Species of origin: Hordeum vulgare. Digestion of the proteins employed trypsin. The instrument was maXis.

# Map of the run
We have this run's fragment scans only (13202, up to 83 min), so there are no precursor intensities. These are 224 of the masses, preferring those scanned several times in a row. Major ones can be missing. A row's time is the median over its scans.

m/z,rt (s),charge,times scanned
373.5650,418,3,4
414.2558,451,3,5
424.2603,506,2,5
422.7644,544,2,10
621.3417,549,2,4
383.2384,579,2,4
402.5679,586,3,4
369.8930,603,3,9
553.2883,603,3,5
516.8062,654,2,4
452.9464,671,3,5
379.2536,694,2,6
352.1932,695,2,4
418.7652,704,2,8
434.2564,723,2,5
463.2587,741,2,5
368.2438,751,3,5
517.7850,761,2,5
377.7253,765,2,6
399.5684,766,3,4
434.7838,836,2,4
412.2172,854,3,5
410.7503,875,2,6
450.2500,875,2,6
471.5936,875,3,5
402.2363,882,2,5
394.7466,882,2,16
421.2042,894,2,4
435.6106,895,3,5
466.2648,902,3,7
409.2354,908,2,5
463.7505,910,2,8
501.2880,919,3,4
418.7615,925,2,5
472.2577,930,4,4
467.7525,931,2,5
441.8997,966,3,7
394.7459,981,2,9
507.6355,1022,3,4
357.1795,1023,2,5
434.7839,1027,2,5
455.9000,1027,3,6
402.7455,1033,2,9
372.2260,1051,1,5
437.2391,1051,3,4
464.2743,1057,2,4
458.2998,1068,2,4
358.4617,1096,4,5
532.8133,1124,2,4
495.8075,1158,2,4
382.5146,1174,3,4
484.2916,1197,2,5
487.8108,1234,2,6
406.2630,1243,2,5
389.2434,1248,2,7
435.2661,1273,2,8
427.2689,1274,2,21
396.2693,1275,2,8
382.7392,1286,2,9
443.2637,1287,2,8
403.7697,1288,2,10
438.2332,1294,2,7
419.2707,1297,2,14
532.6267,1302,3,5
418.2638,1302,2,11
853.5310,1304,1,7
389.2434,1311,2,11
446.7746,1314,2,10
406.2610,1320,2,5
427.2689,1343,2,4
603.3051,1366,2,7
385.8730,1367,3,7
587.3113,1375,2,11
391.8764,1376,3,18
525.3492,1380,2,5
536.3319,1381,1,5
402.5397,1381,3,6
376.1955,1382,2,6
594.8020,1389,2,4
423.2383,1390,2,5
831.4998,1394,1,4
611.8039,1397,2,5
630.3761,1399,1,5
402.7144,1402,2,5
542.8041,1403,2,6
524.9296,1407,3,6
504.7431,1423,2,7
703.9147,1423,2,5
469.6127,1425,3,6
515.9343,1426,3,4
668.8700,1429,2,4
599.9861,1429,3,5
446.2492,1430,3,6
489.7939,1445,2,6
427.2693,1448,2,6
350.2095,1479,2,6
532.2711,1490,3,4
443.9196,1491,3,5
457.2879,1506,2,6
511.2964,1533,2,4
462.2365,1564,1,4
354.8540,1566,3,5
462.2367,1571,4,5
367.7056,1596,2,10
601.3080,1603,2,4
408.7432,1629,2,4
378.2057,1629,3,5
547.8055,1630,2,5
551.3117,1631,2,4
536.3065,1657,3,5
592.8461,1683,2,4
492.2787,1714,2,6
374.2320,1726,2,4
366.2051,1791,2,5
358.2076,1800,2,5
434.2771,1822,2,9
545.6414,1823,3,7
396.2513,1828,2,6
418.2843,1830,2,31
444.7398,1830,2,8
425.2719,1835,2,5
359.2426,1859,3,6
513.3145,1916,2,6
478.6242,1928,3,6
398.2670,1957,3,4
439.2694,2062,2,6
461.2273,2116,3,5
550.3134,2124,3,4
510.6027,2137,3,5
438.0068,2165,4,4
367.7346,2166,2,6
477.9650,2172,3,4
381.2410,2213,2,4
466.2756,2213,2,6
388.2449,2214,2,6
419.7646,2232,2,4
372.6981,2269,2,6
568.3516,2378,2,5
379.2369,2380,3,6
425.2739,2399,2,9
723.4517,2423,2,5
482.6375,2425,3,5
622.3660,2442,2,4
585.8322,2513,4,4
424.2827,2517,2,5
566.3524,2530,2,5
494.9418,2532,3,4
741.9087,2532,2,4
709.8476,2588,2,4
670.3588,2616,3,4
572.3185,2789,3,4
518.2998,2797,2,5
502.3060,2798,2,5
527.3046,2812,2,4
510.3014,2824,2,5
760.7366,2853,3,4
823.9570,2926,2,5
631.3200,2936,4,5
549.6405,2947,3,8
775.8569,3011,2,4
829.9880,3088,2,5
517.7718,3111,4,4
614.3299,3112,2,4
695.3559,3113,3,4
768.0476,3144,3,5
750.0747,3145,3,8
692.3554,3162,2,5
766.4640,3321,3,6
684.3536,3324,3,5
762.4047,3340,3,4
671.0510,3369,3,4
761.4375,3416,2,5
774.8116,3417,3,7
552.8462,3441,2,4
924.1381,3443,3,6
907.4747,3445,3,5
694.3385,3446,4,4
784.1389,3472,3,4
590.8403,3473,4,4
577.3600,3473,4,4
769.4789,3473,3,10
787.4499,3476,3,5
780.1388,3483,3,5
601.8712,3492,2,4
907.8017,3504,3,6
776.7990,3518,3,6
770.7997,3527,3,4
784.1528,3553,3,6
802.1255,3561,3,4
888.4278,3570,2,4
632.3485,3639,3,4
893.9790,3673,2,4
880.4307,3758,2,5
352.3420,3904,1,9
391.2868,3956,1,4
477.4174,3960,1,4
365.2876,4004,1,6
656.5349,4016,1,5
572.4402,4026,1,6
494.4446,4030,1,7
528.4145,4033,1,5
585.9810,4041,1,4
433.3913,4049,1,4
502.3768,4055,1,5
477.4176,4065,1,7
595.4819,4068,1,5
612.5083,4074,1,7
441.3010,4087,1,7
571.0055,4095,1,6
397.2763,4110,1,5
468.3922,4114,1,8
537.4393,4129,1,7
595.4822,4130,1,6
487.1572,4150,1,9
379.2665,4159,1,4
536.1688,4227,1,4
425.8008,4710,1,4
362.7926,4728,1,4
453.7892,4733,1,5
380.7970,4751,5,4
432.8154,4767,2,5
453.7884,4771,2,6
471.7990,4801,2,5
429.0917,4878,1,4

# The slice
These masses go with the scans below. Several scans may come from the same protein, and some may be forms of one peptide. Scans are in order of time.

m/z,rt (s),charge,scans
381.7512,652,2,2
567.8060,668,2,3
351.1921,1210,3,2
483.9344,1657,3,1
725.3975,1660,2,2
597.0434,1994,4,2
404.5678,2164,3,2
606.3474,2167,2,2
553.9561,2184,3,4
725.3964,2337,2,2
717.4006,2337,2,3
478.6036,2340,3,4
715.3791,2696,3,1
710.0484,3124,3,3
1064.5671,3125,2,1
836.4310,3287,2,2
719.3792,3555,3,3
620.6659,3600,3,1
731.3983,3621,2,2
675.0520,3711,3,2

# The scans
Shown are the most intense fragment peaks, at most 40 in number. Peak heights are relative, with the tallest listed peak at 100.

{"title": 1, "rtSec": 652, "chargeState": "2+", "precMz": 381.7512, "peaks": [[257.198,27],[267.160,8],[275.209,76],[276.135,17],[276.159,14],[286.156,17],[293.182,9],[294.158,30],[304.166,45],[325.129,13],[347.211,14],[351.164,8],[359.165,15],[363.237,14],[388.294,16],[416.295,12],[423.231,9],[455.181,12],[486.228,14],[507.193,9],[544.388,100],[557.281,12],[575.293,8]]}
Peak labels:
  275.21 y2 +KK
  388.29 y3 +L
  544.39 y5 +GV
  276.14 b3 +AFG
  257.20 y2-H2O
  304.17 int(FGV)
Call: AFGVLKK (high)

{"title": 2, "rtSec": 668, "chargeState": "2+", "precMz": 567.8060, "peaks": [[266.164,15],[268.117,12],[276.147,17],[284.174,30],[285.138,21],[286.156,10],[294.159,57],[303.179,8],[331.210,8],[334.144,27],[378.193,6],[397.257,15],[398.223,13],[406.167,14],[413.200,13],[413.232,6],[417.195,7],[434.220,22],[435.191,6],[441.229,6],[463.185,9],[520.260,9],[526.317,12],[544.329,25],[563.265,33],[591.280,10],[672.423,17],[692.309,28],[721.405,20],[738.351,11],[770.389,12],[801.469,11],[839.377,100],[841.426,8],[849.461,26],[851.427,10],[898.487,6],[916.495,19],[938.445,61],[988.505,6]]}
Peak labels:
  284.17 y2 +HK
  397.26 y3 +I
  544.33 y4 +F
  672.42 y5 +K
  801.47 y6 +E
  916.50 y7 +D
  334.14 b3 +FAD
  463.19 b4 +E
  591.28 b5 +K
  738.35 b6 +F
  851.43 b7 +I
  988.51 b8 +H
  266.16 y2-H2O
  526.32 y4-H2O
  898.49 y7-H2O
  435.19 a4
  398.22 int(FIH)
Call: FADEKFIHK (very high)

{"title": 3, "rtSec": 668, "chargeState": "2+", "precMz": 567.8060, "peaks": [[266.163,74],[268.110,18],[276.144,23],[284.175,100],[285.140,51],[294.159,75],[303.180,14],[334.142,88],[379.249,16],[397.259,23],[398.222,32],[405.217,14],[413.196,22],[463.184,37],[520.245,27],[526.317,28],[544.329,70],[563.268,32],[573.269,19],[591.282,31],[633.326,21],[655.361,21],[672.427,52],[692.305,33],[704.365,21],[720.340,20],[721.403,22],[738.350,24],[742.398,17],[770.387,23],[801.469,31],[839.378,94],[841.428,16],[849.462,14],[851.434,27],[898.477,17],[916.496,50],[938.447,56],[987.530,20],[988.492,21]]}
The same precursor as scan 2 and at about the same time. Shared peaks include that scan's b7, b8, y2, y3, y4, y5, y6 and y7.
Peak labels:
  284.18 y2 +HK
  397.26 y3 +I
  544.33 y4 +F
  672.43 y5 +K
  801.47 y6 +E
  916.50 y7 +D
  987.53 y8 +A
  334.14 b3 +FAD
  463.18 b4 +E
  591.28 b5 +K
  738.35 b6 +F
  851.43 b7 +I
  988.49 b8 +H
  266.16 y2-H2O
  379.25 y3-H2O
  526.32 y4-H2O
  898.48 y7-H2O
  573.27 b5-H2O
  720.34 b6-H2O
  398.22 int(FIH)
  405.22 int(EKF)
  520.25 int(DEKF)
Call: FADEKFIHK (very high)

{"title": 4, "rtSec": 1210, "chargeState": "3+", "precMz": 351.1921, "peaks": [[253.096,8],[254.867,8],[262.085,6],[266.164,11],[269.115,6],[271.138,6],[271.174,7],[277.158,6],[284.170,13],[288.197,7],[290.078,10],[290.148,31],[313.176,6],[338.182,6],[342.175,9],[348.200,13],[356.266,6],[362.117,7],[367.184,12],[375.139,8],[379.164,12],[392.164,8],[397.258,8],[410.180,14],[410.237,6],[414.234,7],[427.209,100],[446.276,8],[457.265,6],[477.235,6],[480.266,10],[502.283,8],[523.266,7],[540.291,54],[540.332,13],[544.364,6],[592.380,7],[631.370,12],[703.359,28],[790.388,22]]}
Peak labels: none
Call: unassigned

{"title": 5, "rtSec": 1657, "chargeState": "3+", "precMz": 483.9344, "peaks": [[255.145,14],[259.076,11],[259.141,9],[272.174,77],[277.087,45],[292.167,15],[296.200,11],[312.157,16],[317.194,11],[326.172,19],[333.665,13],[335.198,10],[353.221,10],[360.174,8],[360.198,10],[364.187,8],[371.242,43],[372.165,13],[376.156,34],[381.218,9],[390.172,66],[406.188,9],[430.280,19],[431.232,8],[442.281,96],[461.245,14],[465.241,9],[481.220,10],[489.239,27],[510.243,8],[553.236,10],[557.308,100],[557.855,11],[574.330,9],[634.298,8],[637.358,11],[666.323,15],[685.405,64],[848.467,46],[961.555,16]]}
Peak labels:
  272.17 y2 +PR
  371.24 y3 +V
  442.28 y4 +A
  557.31 y5 +D
  685.41 y6 +K
  848.47 y7 +Y
  961.56 y8 +L
  360.20 b3 +IVM(ox)
  489.24 b4 +E
  255.15 y2-NH3
  296.20 b3-CH4SO
  461.25 a4
  259.08 int(M(ox)E-H2O)
  277.09 int(M(ox)E)
  292.17 int(YK)
  376.16 int(VM(ox)E)
  390.17 int(M(ox)EL)
  553.24 int(M(ox)ELY)
Call: IVM(ox)ELYKDAVPR (very high)

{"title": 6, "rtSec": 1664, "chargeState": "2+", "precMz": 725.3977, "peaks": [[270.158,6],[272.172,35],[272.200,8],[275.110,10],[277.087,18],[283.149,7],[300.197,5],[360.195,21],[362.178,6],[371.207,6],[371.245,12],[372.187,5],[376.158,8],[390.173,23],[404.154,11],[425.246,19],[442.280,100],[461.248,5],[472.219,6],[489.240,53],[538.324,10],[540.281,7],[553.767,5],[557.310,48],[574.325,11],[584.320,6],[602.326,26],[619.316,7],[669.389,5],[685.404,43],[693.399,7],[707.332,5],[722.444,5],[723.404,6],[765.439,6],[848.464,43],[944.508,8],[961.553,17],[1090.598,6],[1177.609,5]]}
The same neutral mass as scan 5, in a different charge state and at about the same time. Shared peaks include scan 5's b4, y2, y3, y4, y5, y6, y7 and y8.
Peak labels:
  272.17 y2 +PR
  371.25 y3 +V
  442.28 y4 +A
  557.31 y5 +D
  685.40 y6 +K
  848.46 y7 +Y
  961.55 y8 +L
  1090.60 y9 +E
  619.32 y10 2+ +M(ox)
  360.20 b3 +IVM(ox)
  489.24 b4 +E
  602.33 b5 +L
  540.28 b9 2+
  425.25 y4-NH3
  538.32 b5-CH4SO
  584.32 b5-H2O
  461.25 a4
  693.40 precursor-CH4SO 2+
  277.09 int(M(ox)E)
  376.16 int(VM(ox)E)
  390.17 int(M(ox)EL)
Call: IVM(ox)ELYKDAVPR (very high)

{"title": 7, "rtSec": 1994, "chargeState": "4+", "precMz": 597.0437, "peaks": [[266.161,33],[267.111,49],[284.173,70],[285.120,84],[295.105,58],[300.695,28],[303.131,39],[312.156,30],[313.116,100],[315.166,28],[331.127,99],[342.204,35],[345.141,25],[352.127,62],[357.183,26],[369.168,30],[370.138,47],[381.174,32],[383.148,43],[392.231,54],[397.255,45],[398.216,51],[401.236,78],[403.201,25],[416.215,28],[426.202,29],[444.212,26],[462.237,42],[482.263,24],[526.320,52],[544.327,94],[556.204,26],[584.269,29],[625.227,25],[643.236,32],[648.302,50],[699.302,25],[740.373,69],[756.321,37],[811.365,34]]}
Against scan 2, this peptide measures about 1250.55 Da heavier. Recurring here: that scan's y2, y3 and y4.
Peak labels:
  284.17 y2 +HK
  397.26 y3 +I
  544.33 y4 +F
  401.24 y6 2+ +EK
  331.13 b4
  266.16 y2-H2O
  526.32 y4-H2O
  392.23 y6-H2O 2+
  313.12 b4-H2O
  370.14 b5-H2O
  556.20 b7-H2O
  643.24 b8-H2O
  756.32 b9-H2O
  303.13 a4
  315.17 int(GEK)
  345.14 int(TGGE)
  444.21 int(ADEK)
  462.24 int(GEKF)
Call: GN(deam)GTGGESIYGEKFADEKFIHK (low)

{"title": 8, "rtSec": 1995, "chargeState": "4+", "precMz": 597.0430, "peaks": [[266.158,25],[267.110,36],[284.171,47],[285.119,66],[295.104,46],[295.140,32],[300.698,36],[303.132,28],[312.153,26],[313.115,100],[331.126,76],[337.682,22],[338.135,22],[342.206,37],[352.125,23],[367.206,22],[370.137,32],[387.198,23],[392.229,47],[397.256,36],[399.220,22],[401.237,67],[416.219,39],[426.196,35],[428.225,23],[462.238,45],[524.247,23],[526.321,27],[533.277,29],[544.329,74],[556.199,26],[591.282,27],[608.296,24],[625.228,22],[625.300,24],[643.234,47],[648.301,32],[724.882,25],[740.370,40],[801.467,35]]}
Compared with scan 2, the neutral mass is about 1250.55 Da heavier. Recurring here: scan 2's y2, y3, y4 and y6.
Peak labels:
  284.17 y2 +HK
  397.26 y3 +I
  544.33 y4 +F
  801.47 y6 +EK
  401.24 y6 2+
  724.88 y12 2+
  331.13 b4
  392.23 y6-H2O 2+
  313.12 b4-H2O
  370.14 b5-H2O
  556.20 b7-H2O
  643.23 b8-H2O
  303.13 a4
  462.24 int(GEKF)
Call: GN(deam)GTGGESIYGEKFADEKFIHK (high)

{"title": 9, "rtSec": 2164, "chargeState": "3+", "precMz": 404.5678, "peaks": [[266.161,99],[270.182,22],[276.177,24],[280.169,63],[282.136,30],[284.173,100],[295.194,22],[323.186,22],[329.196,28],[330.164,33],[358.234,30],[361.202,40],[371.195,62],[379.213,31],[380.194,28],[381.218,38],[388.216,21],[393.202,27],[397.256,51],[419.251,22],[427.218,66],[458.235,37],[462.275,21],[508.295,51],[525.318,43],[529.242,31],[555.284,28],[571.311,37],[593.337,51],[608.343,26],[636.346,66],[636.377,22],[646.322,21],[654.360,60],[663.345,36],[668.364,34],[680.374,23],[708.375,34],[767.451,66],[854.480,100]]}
Peak labels:
  284.17 y2 +HK
  397.26 y3 +L
  525.32 y4 +Q
  654.36 y5 +E
  767.45 y6 +L
  854.48 y7 +S
  266.16 y2-H2O
  508.30 y4-NH3
  636.35 y5-H2O
  371.20 int(LEQ)
  379.21 int(QLH)
  427.22 int(PSLE)
  555.28 int(PSLEQ)
  668.36 int(PSLEQL)
Call: FIPSLEQLHK (very high)

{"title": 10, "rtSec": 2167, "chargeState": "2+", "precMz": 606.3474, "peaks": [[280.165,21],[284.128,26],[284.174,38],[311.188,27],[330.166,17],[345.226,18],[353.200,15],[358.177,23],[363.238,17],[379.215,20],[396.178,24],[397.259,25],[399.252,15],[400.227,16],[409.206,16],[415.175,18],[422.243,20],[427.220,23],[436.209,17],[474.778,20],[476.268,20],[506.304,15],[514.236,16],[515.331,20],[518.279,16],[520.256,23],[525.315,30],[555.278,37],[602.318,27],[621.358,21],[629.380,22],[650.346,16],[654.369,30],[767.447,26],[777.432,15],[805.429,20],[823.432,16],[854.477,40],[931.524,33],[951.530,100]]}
The same neutral mass as scan 9, in a different charge state and at about the same time. Shared peaks include that scan's y2, y3, y4, y5, y6 and y7.
Peak labels:
  284.17 y2 +HK
  397.26 y3 +L
  525.32 y4 +Q
  654.37 y5 +E
  767.45 y6 +L
  854.48 y7 +S
  951.53 y8 +P
  476.27 y8 2+
  330.17 int(SLE)
  427.22 int(PSLE)
  555.28 int(PSLEQ)
Call: FIPSLEQLHK (very high)

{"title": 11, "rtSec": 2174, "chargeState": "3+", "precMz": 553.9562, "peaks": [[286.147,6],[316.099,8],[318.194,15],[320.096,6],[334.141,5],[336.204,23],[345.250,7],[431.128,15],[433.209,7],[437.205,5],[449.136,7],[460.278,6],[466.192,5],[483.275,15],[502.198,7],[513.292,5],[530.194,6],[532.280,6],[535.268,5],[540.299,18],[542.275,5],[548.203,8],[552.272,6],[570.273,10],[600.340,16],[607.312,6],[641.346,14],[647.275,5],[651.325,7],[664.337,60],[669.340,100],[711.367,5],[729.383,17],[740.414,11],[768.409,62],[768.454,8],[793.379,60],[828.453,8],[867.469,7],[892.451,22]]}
Peak labels:
  345.25 y3 +VVK
  460.28 y4 +D
  607.31 y5 +M(ox)
  664.34 y6 +G
  793.38 y7 +E
  892.45 y8 +V
  336.20 b3 +HVV
  483.28 b4 +F
  540.30 b5 +G
  669.34 b6 +E
  768.41 b7 +V
  867.47 b8 +V
  600.34 y6-CH4SO
  729.38 y7-CH4SO
  828.45 y8-CH4SO
  552.27 y10-NH3 2+
  318.19 b3-H2O
  651.33 b6-H2O
  641.35 a6
  740.41 a7
  334.14 int(FGE)
  433.21 int(VFGE)
  449.14 int(EGM(ox)D)
Call: HVVFGEVVEGM(ox)DVVK (very high)

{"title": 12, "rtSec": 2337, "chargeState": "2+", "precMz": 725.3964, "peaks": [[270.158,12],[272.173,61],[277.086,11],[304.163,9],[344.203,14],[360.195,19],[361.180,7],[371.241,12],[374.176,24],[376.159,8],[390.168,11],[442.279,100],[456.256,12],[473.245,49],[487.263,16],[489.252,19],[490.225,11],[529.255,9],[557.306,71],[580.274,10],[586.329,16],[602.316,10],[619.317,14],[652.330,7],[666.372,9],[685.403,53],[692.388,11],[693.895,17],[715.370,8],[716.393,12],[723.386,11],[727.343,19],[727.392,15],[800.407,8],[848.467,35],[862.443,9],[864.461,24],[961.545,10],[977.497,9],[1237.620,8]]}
Same precursor as scan 6, but 11 min later. Recurring here: that scan's y2, y3, y4, y5, y6, y7, y8 and y10 2+.
Peak labels:
  272.17 y2 +PR
  371.24 y3 +V
  442.28 y4 +A
  557.31 y5 +D
  685.40 y6 +K
  848.47 y7 +Y
  961.55 y8 +L
  1237.62 y10 +M(ox)E
  619.32 y10 2+
  360.20 b3 +IVM(ox)
  602.32 b5 +EL
  716.39 precursor-H2O 2+
  277.09 int(M(ox)E)
  390.17 int(M(ox)EL)
Call: IVM(ox)ELYKDAVPR (very high)

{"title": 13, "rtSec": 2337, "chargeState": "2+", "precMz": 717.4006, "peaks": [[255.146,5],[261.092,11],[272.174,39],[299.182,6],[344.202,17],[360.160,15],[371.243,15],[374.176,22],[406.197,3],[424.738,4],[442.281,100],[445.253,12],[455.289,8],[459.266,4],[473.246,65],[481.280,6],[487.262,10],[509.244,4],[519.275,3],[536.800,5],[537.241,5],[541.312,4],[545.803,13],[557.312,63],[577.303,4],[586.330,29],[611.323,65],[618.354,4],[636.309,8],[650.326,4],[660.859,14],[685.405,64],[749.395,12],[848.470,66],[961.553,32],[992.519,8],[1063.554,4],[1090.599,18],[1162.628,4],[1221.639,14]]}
Compared with scan 12, the neutral mass is about 15.99 Da lighter. Recurring here: that scan's y2, y3, y4, y5, y6, y7 and y8. Moved by the same mass, divided by the ion's charge: that scan's b3 to 344.20, b5 to 586.33, y10 to 1221.64, y10 2+ to 611.32.
Peak labels:
  272.17 y2 +PR
  371.24 y3 +V
  442.28 y4 +A
  557.31 y5 +D
  685.41 y6 +K
  848.47 y7 +Y
  424.74 y7 2+
  961.55 y8 +L
  481.28 y8 2+
  1090.60 y9 +E
  545.80 y9 2+
  1221.64 y10 +M
  611.32 y10 2+
  660.86 y11 2+ +V
  344.20 b3 +IVM
  473.25 b4 +E
  586.33 b5 +L
  749.40 b6 +Y
  992.52 b8 +KD
  1063.55 b9 +A
  1162.63 b10 +V
  255.15 y2-NH3
  536.80 y9-H2O 2+
  445.25 a4
  261.09 int(ME)
  360.16 int(VME)
  374.18 int(MEL)
  406.20 int(ELY)
  537.24 int(MELY)
Call: IVMELYKDAVPR (very high)

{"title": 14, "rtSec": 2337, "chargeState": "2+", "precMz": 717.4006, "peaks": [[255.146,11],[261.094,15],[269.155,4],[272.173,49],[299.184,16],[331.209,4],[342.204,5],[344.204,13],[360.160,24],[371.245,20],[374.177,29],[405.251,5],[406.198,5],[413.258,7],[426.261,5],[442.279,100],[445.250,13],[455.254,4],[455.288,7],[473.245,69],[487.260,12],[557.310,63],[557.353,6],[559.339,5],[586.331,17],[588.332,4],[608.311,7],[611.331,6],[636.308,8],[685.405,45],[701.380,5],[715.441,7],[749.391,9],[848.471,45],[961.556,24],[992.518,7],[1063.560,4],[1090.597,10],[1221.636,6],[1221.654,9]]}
The same precursor as scan 13 and at about the same time. The peaks in common include that scan's y4, y5, y6, y7, y8, y9, y10 and y10 2+.
Peak labels:
  272.17 y2 +PR
  371.25 y3 +V
  442.28 y4 +A
  557.31 y5 +D
  685.41 y6 +K
  848.47 y7 +Y
  961.56 y8 +L
  1090.60 y9 +E
  1221.64 y10 +M
  611.33 y10 2+
  344.20 b3 +IVM
  473.25 b4 +E
  586.33 b5 +L
  749.39 b6 +Y
  992.52 b8 +KD
  1063.56 b9 +A
  255.15 y2-NH3
  445.25 a4
  261.09 int(ME)
  360.16 int(VME)
  374.18 int(MEL)
  405.25 int(LYK)
  406.20 int(ELY)
Call: IVMELYKDAVPR (very high)

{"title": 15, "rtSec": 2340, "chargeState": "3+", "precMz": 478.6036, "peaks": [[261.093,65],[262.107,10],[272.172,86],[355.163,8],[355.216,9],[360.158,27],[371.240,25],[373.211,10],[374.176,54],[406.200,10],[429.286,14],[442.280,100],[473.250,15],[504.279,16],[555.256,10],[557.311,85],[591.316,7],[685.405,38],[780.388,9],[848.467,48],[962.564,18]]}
Same neutral mass as scan 13, at another charge and at about the same time. The peaks in common include scan 13's b4, y2, y3, y4, y5, y6 and y7.
Peak labels:
  272.17 y2 +PR
  371.24 y3 +V
  442.28 y4 +A
  557.31 y5 +D
  685.41 y6 +K
  848.47 y7 +Y
  473.25 b4
  261.09 int(ME)
  374.18 int(MEL)
  406.20 int(ELY)
Call: IVMELYKDAVPR (very high)

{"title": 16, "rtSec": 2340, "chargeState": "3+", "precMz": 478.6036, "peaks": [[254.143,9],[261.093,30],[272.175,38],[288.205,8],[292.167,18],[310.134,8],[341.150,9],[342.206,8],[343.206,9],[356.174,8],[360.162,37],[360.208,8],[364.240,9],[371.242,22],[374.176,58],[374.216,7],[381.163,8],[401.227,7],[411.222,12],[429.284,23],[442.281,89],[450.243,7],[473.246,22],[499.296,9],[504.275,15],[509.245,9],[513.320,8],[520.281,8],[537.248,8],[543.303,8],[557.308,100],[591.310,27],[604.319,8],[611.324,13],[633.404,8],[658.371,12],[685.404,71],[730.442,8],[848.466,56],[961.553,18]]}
The same precursor as scan 15 and at about the same time. Recurring here: that scan's b4, y2, y3, y4, y5, y6 and y7.
Peak labels:
  272.18 y2 +PR
  371.24 y3 +V
  442.28 y4 +A
  557.31 y5 +D
  685.40 y6 +K
  343.21 y6 2+
  848.47 y7 +Y
  961.55 y8 +L
  611.32 y10 2+ +ME
  473.25 b4
  261.09 int(ME)
  292.17 int(YK)
  360.16 int(VME)
  374.18 int(MEL)
  520.28 int(LYKD)
Call: IVMELYKDAVPR (very high)

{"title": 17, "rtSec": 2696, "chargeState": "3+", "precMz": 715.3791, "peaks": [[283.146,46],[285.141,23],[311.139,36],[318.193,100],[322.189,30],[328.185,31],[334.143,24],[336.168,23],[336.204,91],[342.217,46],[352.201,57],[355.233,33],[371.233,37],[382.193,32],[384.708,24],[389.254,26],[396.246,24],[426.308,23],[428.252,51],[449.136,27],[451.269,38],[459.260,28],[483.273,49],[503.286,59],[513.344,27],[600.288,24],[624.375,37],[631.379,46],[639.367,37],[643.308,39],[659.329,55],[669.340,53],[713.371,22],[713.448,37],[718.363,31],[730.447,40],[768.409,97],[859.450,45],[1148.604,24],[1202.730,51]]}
Compared with scan 11, this peptide measures about 484.27 Da heavier. Recurring here: that scan's b3, b4, b6 and b7. Shifted by that mass: that scan's y6 to 1148.60 (y10 here).
Peak labels:
  503.29 y4
  631.38 y5 +K
  730.45 y6 +V
  1148.60 y10
  336.20 b3 +HVV
  483.27 b4 +F
  669.34 b6 +GE
  768.41 b7 +V
  384.71 b7 2+
  371.23 y3-H2O
  318.19 b3-H2O
  334.14 int(FGE)
  342.22 int(VKN)
  449.14 int(EGM(ox)D)
Call: HVVFGEVVEGM(ox)DVVKNIEK (high)

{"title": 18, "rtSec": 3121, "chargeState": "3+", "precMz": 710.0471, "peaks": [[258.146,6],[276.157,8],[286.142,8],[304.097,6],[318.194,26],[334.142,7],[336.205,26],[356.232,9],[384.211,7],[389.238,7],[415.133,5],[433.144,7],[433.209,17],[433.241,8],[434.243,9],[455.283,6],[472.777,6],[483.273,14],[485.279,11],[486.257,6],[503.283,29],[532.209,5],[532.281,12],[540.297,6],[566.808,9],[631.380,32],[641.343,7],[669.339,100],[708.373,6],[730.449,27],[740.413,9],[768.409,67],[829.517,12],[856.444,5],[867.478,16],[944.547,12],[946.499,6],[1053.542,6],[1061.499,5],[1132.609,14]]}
Against scan 17, this peptide measures about 16.00 Da lighter. Shared peaks include that scan's b3, b4, b6, b7, y4, y5 and y6. Shifted by that mass: scan 17's y10 to 1132.61.
Peak labels:
  276.16 y2 +EK
  389.24 y3 +I
  503.28 y4 +N
  631.38 y5 +K
  730.45 y6 +V
  829.52 y7 +V
  944.55 y8 +D
  472.78 y8 2+
  1132.61 y10 +GM
  566.81 y10 2+
  946.50 y17 2+
  336.21 b3 +HVV
  483.27 b4 +F
  540.30 b5 +G
  669.34 b6 +E
  768.41 b7 +V
  867.48 b8 +V
  434.24 b8 2+
  1053.54 b10 +EG
  258.15 y2-H2O
  485.28 y4-H2O
  486.26 y4-NH3
  318.19 b3-H2O
  641.34 a6
  740.41 a7
  286.14 int(GEV)
  304.10 int(GMD)
  334.14 int(FGE)
  356.23 int(KNI)
  433.14 int(EGMD)
  433.21 int(VFGE)
Call: HVVFGEVVEGMDVVKNIEK (very high)

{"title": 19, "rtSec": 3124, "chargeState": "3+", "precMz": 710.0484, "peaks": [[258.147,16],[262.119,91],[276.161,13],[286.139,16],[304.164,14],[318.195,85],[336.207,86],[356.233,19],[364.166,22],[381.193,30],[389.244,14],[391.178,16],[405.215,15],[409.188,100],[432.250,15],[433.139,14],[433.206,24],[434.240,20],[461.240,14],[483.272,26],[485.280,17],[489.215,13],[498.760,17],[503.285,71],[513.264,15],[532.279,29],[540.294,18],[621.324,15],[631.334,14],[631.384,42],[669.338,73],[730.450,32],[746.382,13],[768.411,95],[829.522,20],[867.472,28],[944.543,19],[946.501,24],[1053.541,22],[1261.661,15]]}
Same precursor as scan 18 and at about the same time. The peaks in common include that scan's y2, y3, y4, y5, y6, y7, y8 and y17 2+.
Peak labels:
  276.16 y2 +EK
  389.24 y3 +I
  503.29 y4 +N
  631.38 y5 +K
  730.45 y6 +V
  829.52 y7 +V
  944.54 y8 +D
  1261.66 y11 +EGM
  631.33 y11 2+
  946.50 y17 2+
  336.21 b3 +HVV
  483.27 b4 +F
  540.29 b5 +G
  669.34 b6 +E
  768.41 b7 +V
  867.47 b8 +V
  434.24 b8 2+
  498.76 b9 2+ +E
  1053.54 b10 +G
  258.15 y2-H2O
  485.28 y4-H2O
  318.20 b3-H2O
  286.14 int(GEV)
  356.23 int(KNI)
  433.14 int(EGMD)
Call: HVVFGEVVEGMDVVKNIEK (very high)

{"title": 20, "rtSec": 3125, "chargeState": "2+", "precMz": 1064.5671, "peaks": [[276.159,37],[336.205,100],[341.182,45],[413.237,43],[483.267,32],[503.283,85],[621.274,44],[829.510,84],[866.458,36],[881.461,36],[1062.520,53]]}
The same neutral mass as scan 18, at another charge and at about the same time. Shared peaks include scan 18's b3, b4, y2, y4 and y7.
Peak labels:
  276.16 y2 +EK
  503.28 y4 +NI
  829.51 y7 +VVK
  336.21 b3 +HVV
  483.27 b4 +F
Call: HVVFGEVVEGMDVVKNIEK (high)

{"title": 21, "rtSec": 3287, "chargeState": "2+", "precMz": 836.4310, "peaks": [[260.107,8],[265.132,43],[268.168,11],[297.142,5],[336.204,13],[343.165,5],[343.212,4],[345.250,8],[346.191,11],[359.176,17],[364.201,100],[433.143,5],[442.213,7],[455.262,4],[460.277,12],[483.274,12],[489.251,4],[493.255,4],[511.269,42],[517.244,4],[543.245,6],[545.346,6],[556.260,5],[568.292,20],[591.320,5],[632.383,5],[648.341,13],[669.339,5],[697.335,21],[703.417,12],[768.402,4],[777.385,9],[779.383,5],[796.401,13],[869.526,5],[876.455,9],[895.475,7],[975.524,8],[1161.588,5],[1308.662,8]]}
Peak labels:
  345.25 y3 +VVK
  460.28 y4 +D
  591.32 y5 +M
  648.34 y6 +G
  777.39 y7 +E
  876.46 y8 +V
  975.52 y9 +V
  1161.59 y11 +GE
  1308.66 y12 +F
  265.13 b2 +(fo)-HV
  364.20 b3 +V
  511.27 b4 +F
  568.29 b5 +G
  697.34 b6 +E
  796.40 b7 +V
  895.48 b8 +V
  346.19 b3-H2O
  493.26 b4-H2O
  336.20 a3
  483.27 a4
  669.34 a6
  433.14 int(EGMD)
Call: (fo)-HVVFGEVVEGMDVVK (high)

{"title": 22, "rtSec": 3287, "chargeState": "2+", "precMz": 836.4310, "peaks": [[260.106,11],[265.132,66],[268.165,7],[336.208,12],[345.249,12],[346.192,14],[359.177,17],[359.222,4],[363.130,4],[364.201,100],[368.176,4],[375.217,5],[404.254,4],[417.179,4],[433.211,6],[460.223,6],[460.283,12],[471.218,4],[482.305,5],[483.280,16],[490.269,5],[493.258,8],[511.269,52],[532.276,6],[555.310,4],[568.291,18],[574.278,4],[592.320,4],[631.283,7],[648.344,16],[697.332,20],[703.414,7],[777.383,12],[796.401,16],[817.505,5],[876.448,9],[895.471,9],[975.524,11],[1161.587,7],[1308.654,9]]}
The same precursor as scan 21 and at about the same time. Shared peaks include scan 21's y3, y4, y6, y7, y8, y9, y11 and y12.
Peak labels:
  345.25 y3 +VVK
  460.28 y4 +D
  648.34 y6 +GM
  777.38 y7 +E
  876.45 y8 +V
  975.52 y9 +V
  1161.59 y11 +GE
  1308.65 y12 +F
  265.13 b2 +(fo)-HV
  364.20 b3 +V
  511.27 b4 +F
  568.29 b5 +G
  697.33 b6 +E
  796.40 b7 +V
  895.47 b8 +V
  346.19 b3-H2O
  493.26 b4-H2O
  336.21 a3
  417.18 int(VEGM)
  433.21 int(VFGE)
Call: (fo)-HVVFGEVVEGMDVVK (high)

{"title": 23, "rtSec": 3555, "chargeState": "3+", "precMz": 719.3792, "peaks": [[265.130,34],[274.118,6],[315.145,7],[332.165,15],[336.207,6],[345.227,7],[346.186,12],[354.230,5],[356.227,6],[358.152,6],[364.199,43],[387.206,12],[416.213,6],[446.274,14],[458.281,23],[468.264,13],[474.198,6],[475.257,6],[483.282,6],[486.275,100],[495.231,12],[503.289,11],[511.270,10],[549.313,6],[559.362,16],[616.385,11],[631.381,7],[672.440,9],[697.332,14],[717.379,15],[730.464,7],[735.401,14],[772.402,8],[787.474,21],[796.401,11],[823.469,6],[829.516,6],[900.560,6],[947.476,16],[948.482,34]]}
Peak labels:
  503.29 y4
  631.38 y5 +K
  829.52 y7 +VV
  265.13 b2 +(fo)-HV
  364.20 b3 +V
  511.27 b4 +F
  697.33 b6 +GE
  796.40 b7 +V
  346.19 b3-H2O
  336.21 a3
  356.23 int(KNI)
Call: (fo)-HVVFGEVVEGMDVVKNIEK (very low)

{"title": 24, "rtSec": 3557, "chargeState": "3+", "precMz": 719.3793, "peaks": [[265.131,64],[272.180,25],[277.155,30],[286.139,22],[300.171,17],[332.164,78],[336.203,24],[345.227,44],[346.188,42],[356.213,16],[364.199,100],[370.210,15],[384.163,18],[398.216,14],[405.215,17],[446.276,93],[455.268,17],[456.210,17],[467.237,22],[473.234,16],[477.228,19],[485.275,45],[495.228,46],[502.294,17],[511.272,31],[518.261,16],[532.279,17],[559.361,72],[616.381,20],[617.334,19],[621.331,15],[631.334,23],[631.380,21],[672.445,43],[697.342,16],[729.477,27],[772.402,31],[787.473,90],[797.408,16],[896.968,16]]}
Peak labels:
  631.38 y5
  631.33 y11 2+
  896.97 y16 2+
  265.13 b2 +(fo)-HV
  364.20 b3 +V
  511.27 b4 +F
  697.34 b6 +GE
  485.28 y4-H2O
  346.19 b3-H2O
  336.20 a3
  286.14 int(GEV)
Call: (fo)-HVVFGEVVEGMDVVKNIEK (low)

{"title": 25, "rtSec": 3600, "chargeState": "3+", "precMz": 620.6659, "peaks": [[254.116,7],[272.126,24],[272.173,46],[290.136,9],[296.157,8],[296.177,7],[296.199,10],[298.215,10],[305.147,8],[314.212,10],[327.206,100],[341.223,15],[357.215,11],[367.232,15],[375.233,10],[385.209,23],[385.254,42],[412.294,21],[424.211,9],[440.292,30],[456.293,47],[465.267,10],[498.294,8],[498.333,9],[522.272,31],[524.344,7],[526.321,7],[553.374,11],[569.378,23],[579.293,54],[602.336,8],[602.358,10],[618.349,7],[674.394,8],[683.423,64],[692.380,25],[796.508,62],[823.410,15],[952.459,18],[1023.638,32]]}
Peak labels:
  522.27 y4
  579.29 y5 +G
  692.38 y6 +L
  823.41 y7 +M
  952.46 y8 +E
  290.14 b3 +TTS
  272.13 b3-H2O
  385.21 b4-H2O
  498.29 b5-H2O
  296.20 int(SIL-H2O)
  298.22 int(ILA)
  314.21 int(SIL)
Call: TTSILALAHEMLGPSYR (high)

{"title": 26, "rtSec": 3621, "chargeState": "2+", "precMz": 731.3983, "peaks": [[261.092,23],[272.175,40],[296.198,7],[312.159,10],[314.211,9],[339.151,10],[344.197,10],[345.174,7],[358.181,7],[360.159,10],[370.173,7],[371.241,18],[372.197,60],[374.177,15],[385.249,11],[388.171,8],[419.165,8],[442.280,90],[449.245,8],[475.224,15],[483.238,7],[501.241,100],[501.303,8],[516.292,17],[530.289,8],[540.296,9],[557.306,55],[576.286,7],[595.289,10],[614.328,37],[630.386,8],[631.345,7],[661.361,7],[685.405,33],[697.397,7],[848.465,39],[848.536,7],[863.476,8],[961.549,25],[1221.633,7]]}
Relative to scan 15, the neutral mass is about 27.99 Da heavier. Shared peaks include scan 15's y2, y3, y4, y5, y6 and y7. Shifted by that mass: that scan's b4 to 501.24.
Peak labels:
  272.18 y2 +PR
  371.24 y3 +V
  442.28 y4 +A
  557.31 y5 +D
  685.41 y6 +K
  848.47 y7 +Y
  961.55 y8 +L
  1221.63 y10 +ME
  372.20 b3 +(fo)-IVM
  501.24 b4 +E
  614.33 b5 +L
  483.24 b4-H2O
  344.20 a3
  261.09 int(ME)
  360.16 int(VME)
  374.18 int(MEL)
Call: (fo)-IVMELYKDAVPR (high)

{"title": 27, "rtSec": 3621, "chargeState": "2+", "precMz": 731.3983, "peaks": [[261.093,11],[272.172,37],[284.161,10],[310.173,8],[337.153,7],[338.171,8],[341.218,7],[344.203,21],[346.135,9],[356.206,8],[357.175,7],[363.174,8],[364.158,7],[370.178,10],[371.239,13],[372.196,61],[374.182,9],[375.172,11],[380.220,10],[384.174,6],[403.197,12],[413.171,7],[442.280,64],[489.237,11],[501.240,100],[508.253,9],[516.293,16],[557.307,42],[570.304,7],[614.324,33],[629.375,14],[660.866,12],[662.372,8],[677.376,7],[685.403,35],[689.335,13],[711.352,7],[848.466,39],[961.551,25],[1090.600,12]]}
The same precursor as scan 26 and at about the same time. Recurring here: that scan's b5, y2, y3, y4, y5, y6, y7 and y8.
Peak labels:
  272.17 y2 +PR
  371.24 y3 +V
  442.28 y4 +A
  557.31 y5 +D
  685.40 y6 +K
  848.47 y7 +Y
  961.55 y8 +L
  1090.60 y9 +E
  372.20 b3 +(fo)-IVM
  501.24 b4 +E
  614.32 b5 +L
  344.20 a3
  261.09 int(ME)
Call: (fo)-IVMELYKDAVPR (high)

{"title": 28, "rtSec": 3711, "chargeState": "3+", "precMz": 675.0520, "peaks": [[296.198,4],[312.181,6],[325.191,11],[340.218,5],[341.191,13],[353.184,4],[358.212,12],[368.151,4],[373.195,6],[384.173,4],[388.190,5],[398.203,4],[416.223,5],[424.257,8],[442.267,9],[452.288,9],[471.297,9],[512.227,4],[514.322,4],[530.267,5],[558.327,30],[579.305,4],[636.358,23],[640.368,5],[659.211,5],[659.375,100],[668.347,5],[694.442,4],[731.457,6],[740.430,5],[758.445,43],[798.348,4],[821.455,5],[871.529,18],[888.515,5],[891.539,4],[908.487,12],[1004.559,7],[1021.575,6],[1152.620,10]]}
Peak labels:
  358.21 y3 +NPK
  471.30 y4 +L
  558.33 y5 +S
  659.38 y6 +T
  758.45 y7 +V
  871.53 y8 +L
  442.27 b4
  821.46 b7 +LHE
  908.49 b8 +S
  1021.58 b9 +L
  1152.62 b10 +M
  740.43 y7-H2O
  424.26 b4-H2O
  325.19 int(LNP)
Call: ISQLLHESLMLVTSLNPK (very high)

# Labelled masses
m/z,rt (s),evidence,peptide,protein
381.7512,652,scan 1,AFGVLKK,fumarate hydratase (A0A8I6XFJ2)
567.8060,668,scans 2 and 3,FADEKFIHK,Peptidyl-prolyl cis-trans isomerase (A0A8I6Y1Y4)
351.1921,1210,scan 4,not assigned,-
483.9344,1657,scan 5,IVM(ox)ELYKDAVPR,Peptidyl-prolyl cis-trans isomerase (A0A8I6Y1Y4)
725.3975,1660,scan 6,IVM(ox)ELYKDAVPR,Peptidyl-prolyl cis-trans isomerase (A0A8I6Y1Y4)
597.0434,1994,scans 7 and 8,GN(deam)GTGGESIYGEKFADEKFIHK,Peptidyl-prolyl cis-trans isomerase (A0A8I6Y1Y4)
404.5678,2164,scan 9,FIPSLEQLHK,fumarate hydratase (A0A8I6XFJ2)
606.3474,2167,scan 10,FIPSLEQLHK,fumarate hydratase (A0A8I6XFJ2)
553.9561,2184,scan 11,HVVFGEVVEGM(ox)DVVK,Peptidyl-prolyl cis-trans isomerase (A0A8I6Y1Y4)
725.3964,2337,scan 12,IVM(ox)ELYKDAVPR,Peptidyl-prolyl cis-trans isomerase (A0A8I6Y1Y4)
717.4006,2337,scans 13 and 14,IVMELYKDAVPR,Peptidyl-prolyl cis-trans isomerase (A0A8I6Y1Y4)
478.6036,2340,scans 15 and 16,IVMELYKDAVPR,Peptidyl-prolyl cis-trans isomerase (A0A8I6Y1Y4)
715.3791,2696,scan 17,HVVFGEVVEGM(ox)DVVKNIEK,Peptidyl-prolyl cis-trans isomerase (A0A8I6Y1Y4)
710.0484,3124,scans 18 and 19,HVVFGEVVEGMDVVKNIEK,Peptidyl-prolyl cis-trans isomerase (A0A8I6Y1Y4)
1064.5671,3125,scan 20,HVVFGEVVEGMDVVKNIEK,Peptidyl-prolyl cis-trans isomerase (A0A8I6Y1Y4)
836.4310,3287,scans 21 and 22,(fo)-HVVFGEVVEGMDVVK,Peptidyl-prolyl cis-trans isomerase (A0A8I6Y1Y4)
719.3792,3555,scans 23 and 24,(fo)-HVVFGEVVEGMDVVKNIEK (only a guess),"Peptidyl-prolyl cis-trans isomerase (A0A8I6Y1Y4), if the peptide is right"
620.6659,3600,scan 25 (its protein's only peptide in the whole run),TTSILALAHEMLGPSYR,Predicted protein (F2DLZ8) (rests on one peptide)
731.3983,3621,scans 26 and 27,(fo)-IVMELYKDAVPR,Peptidyl-prolyl cis-trans isomerase (A0A8I6Y1Y4)
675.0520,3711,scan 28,ISQLLHESLMLVTSLNPK,fumarate hydratase (A0A8I6XFJ2)

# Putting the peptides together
- Scans 1, 9, 10 and 28: 3 peptides of fumarate hydratase (LOC123448683, A0A8I6XFJ2). These scans cover residues 79-85, 190-199 and 428-445 of its 494 residues.
- Scans 2, 3, 5, 6, 8, 11, 12, 13, 14, 15, 16, 17, 18, 19, 20, 21, 22, 26 and 27: 5 peptides of Peptidyl-prolyl cis-trans isomerase (LOC123402860, A0A8I6Y1Y4). These scans cover residues 20-31, 77-98 and 133-151 of its 171 residues. Scans 7, 23 and 24 may belong here too.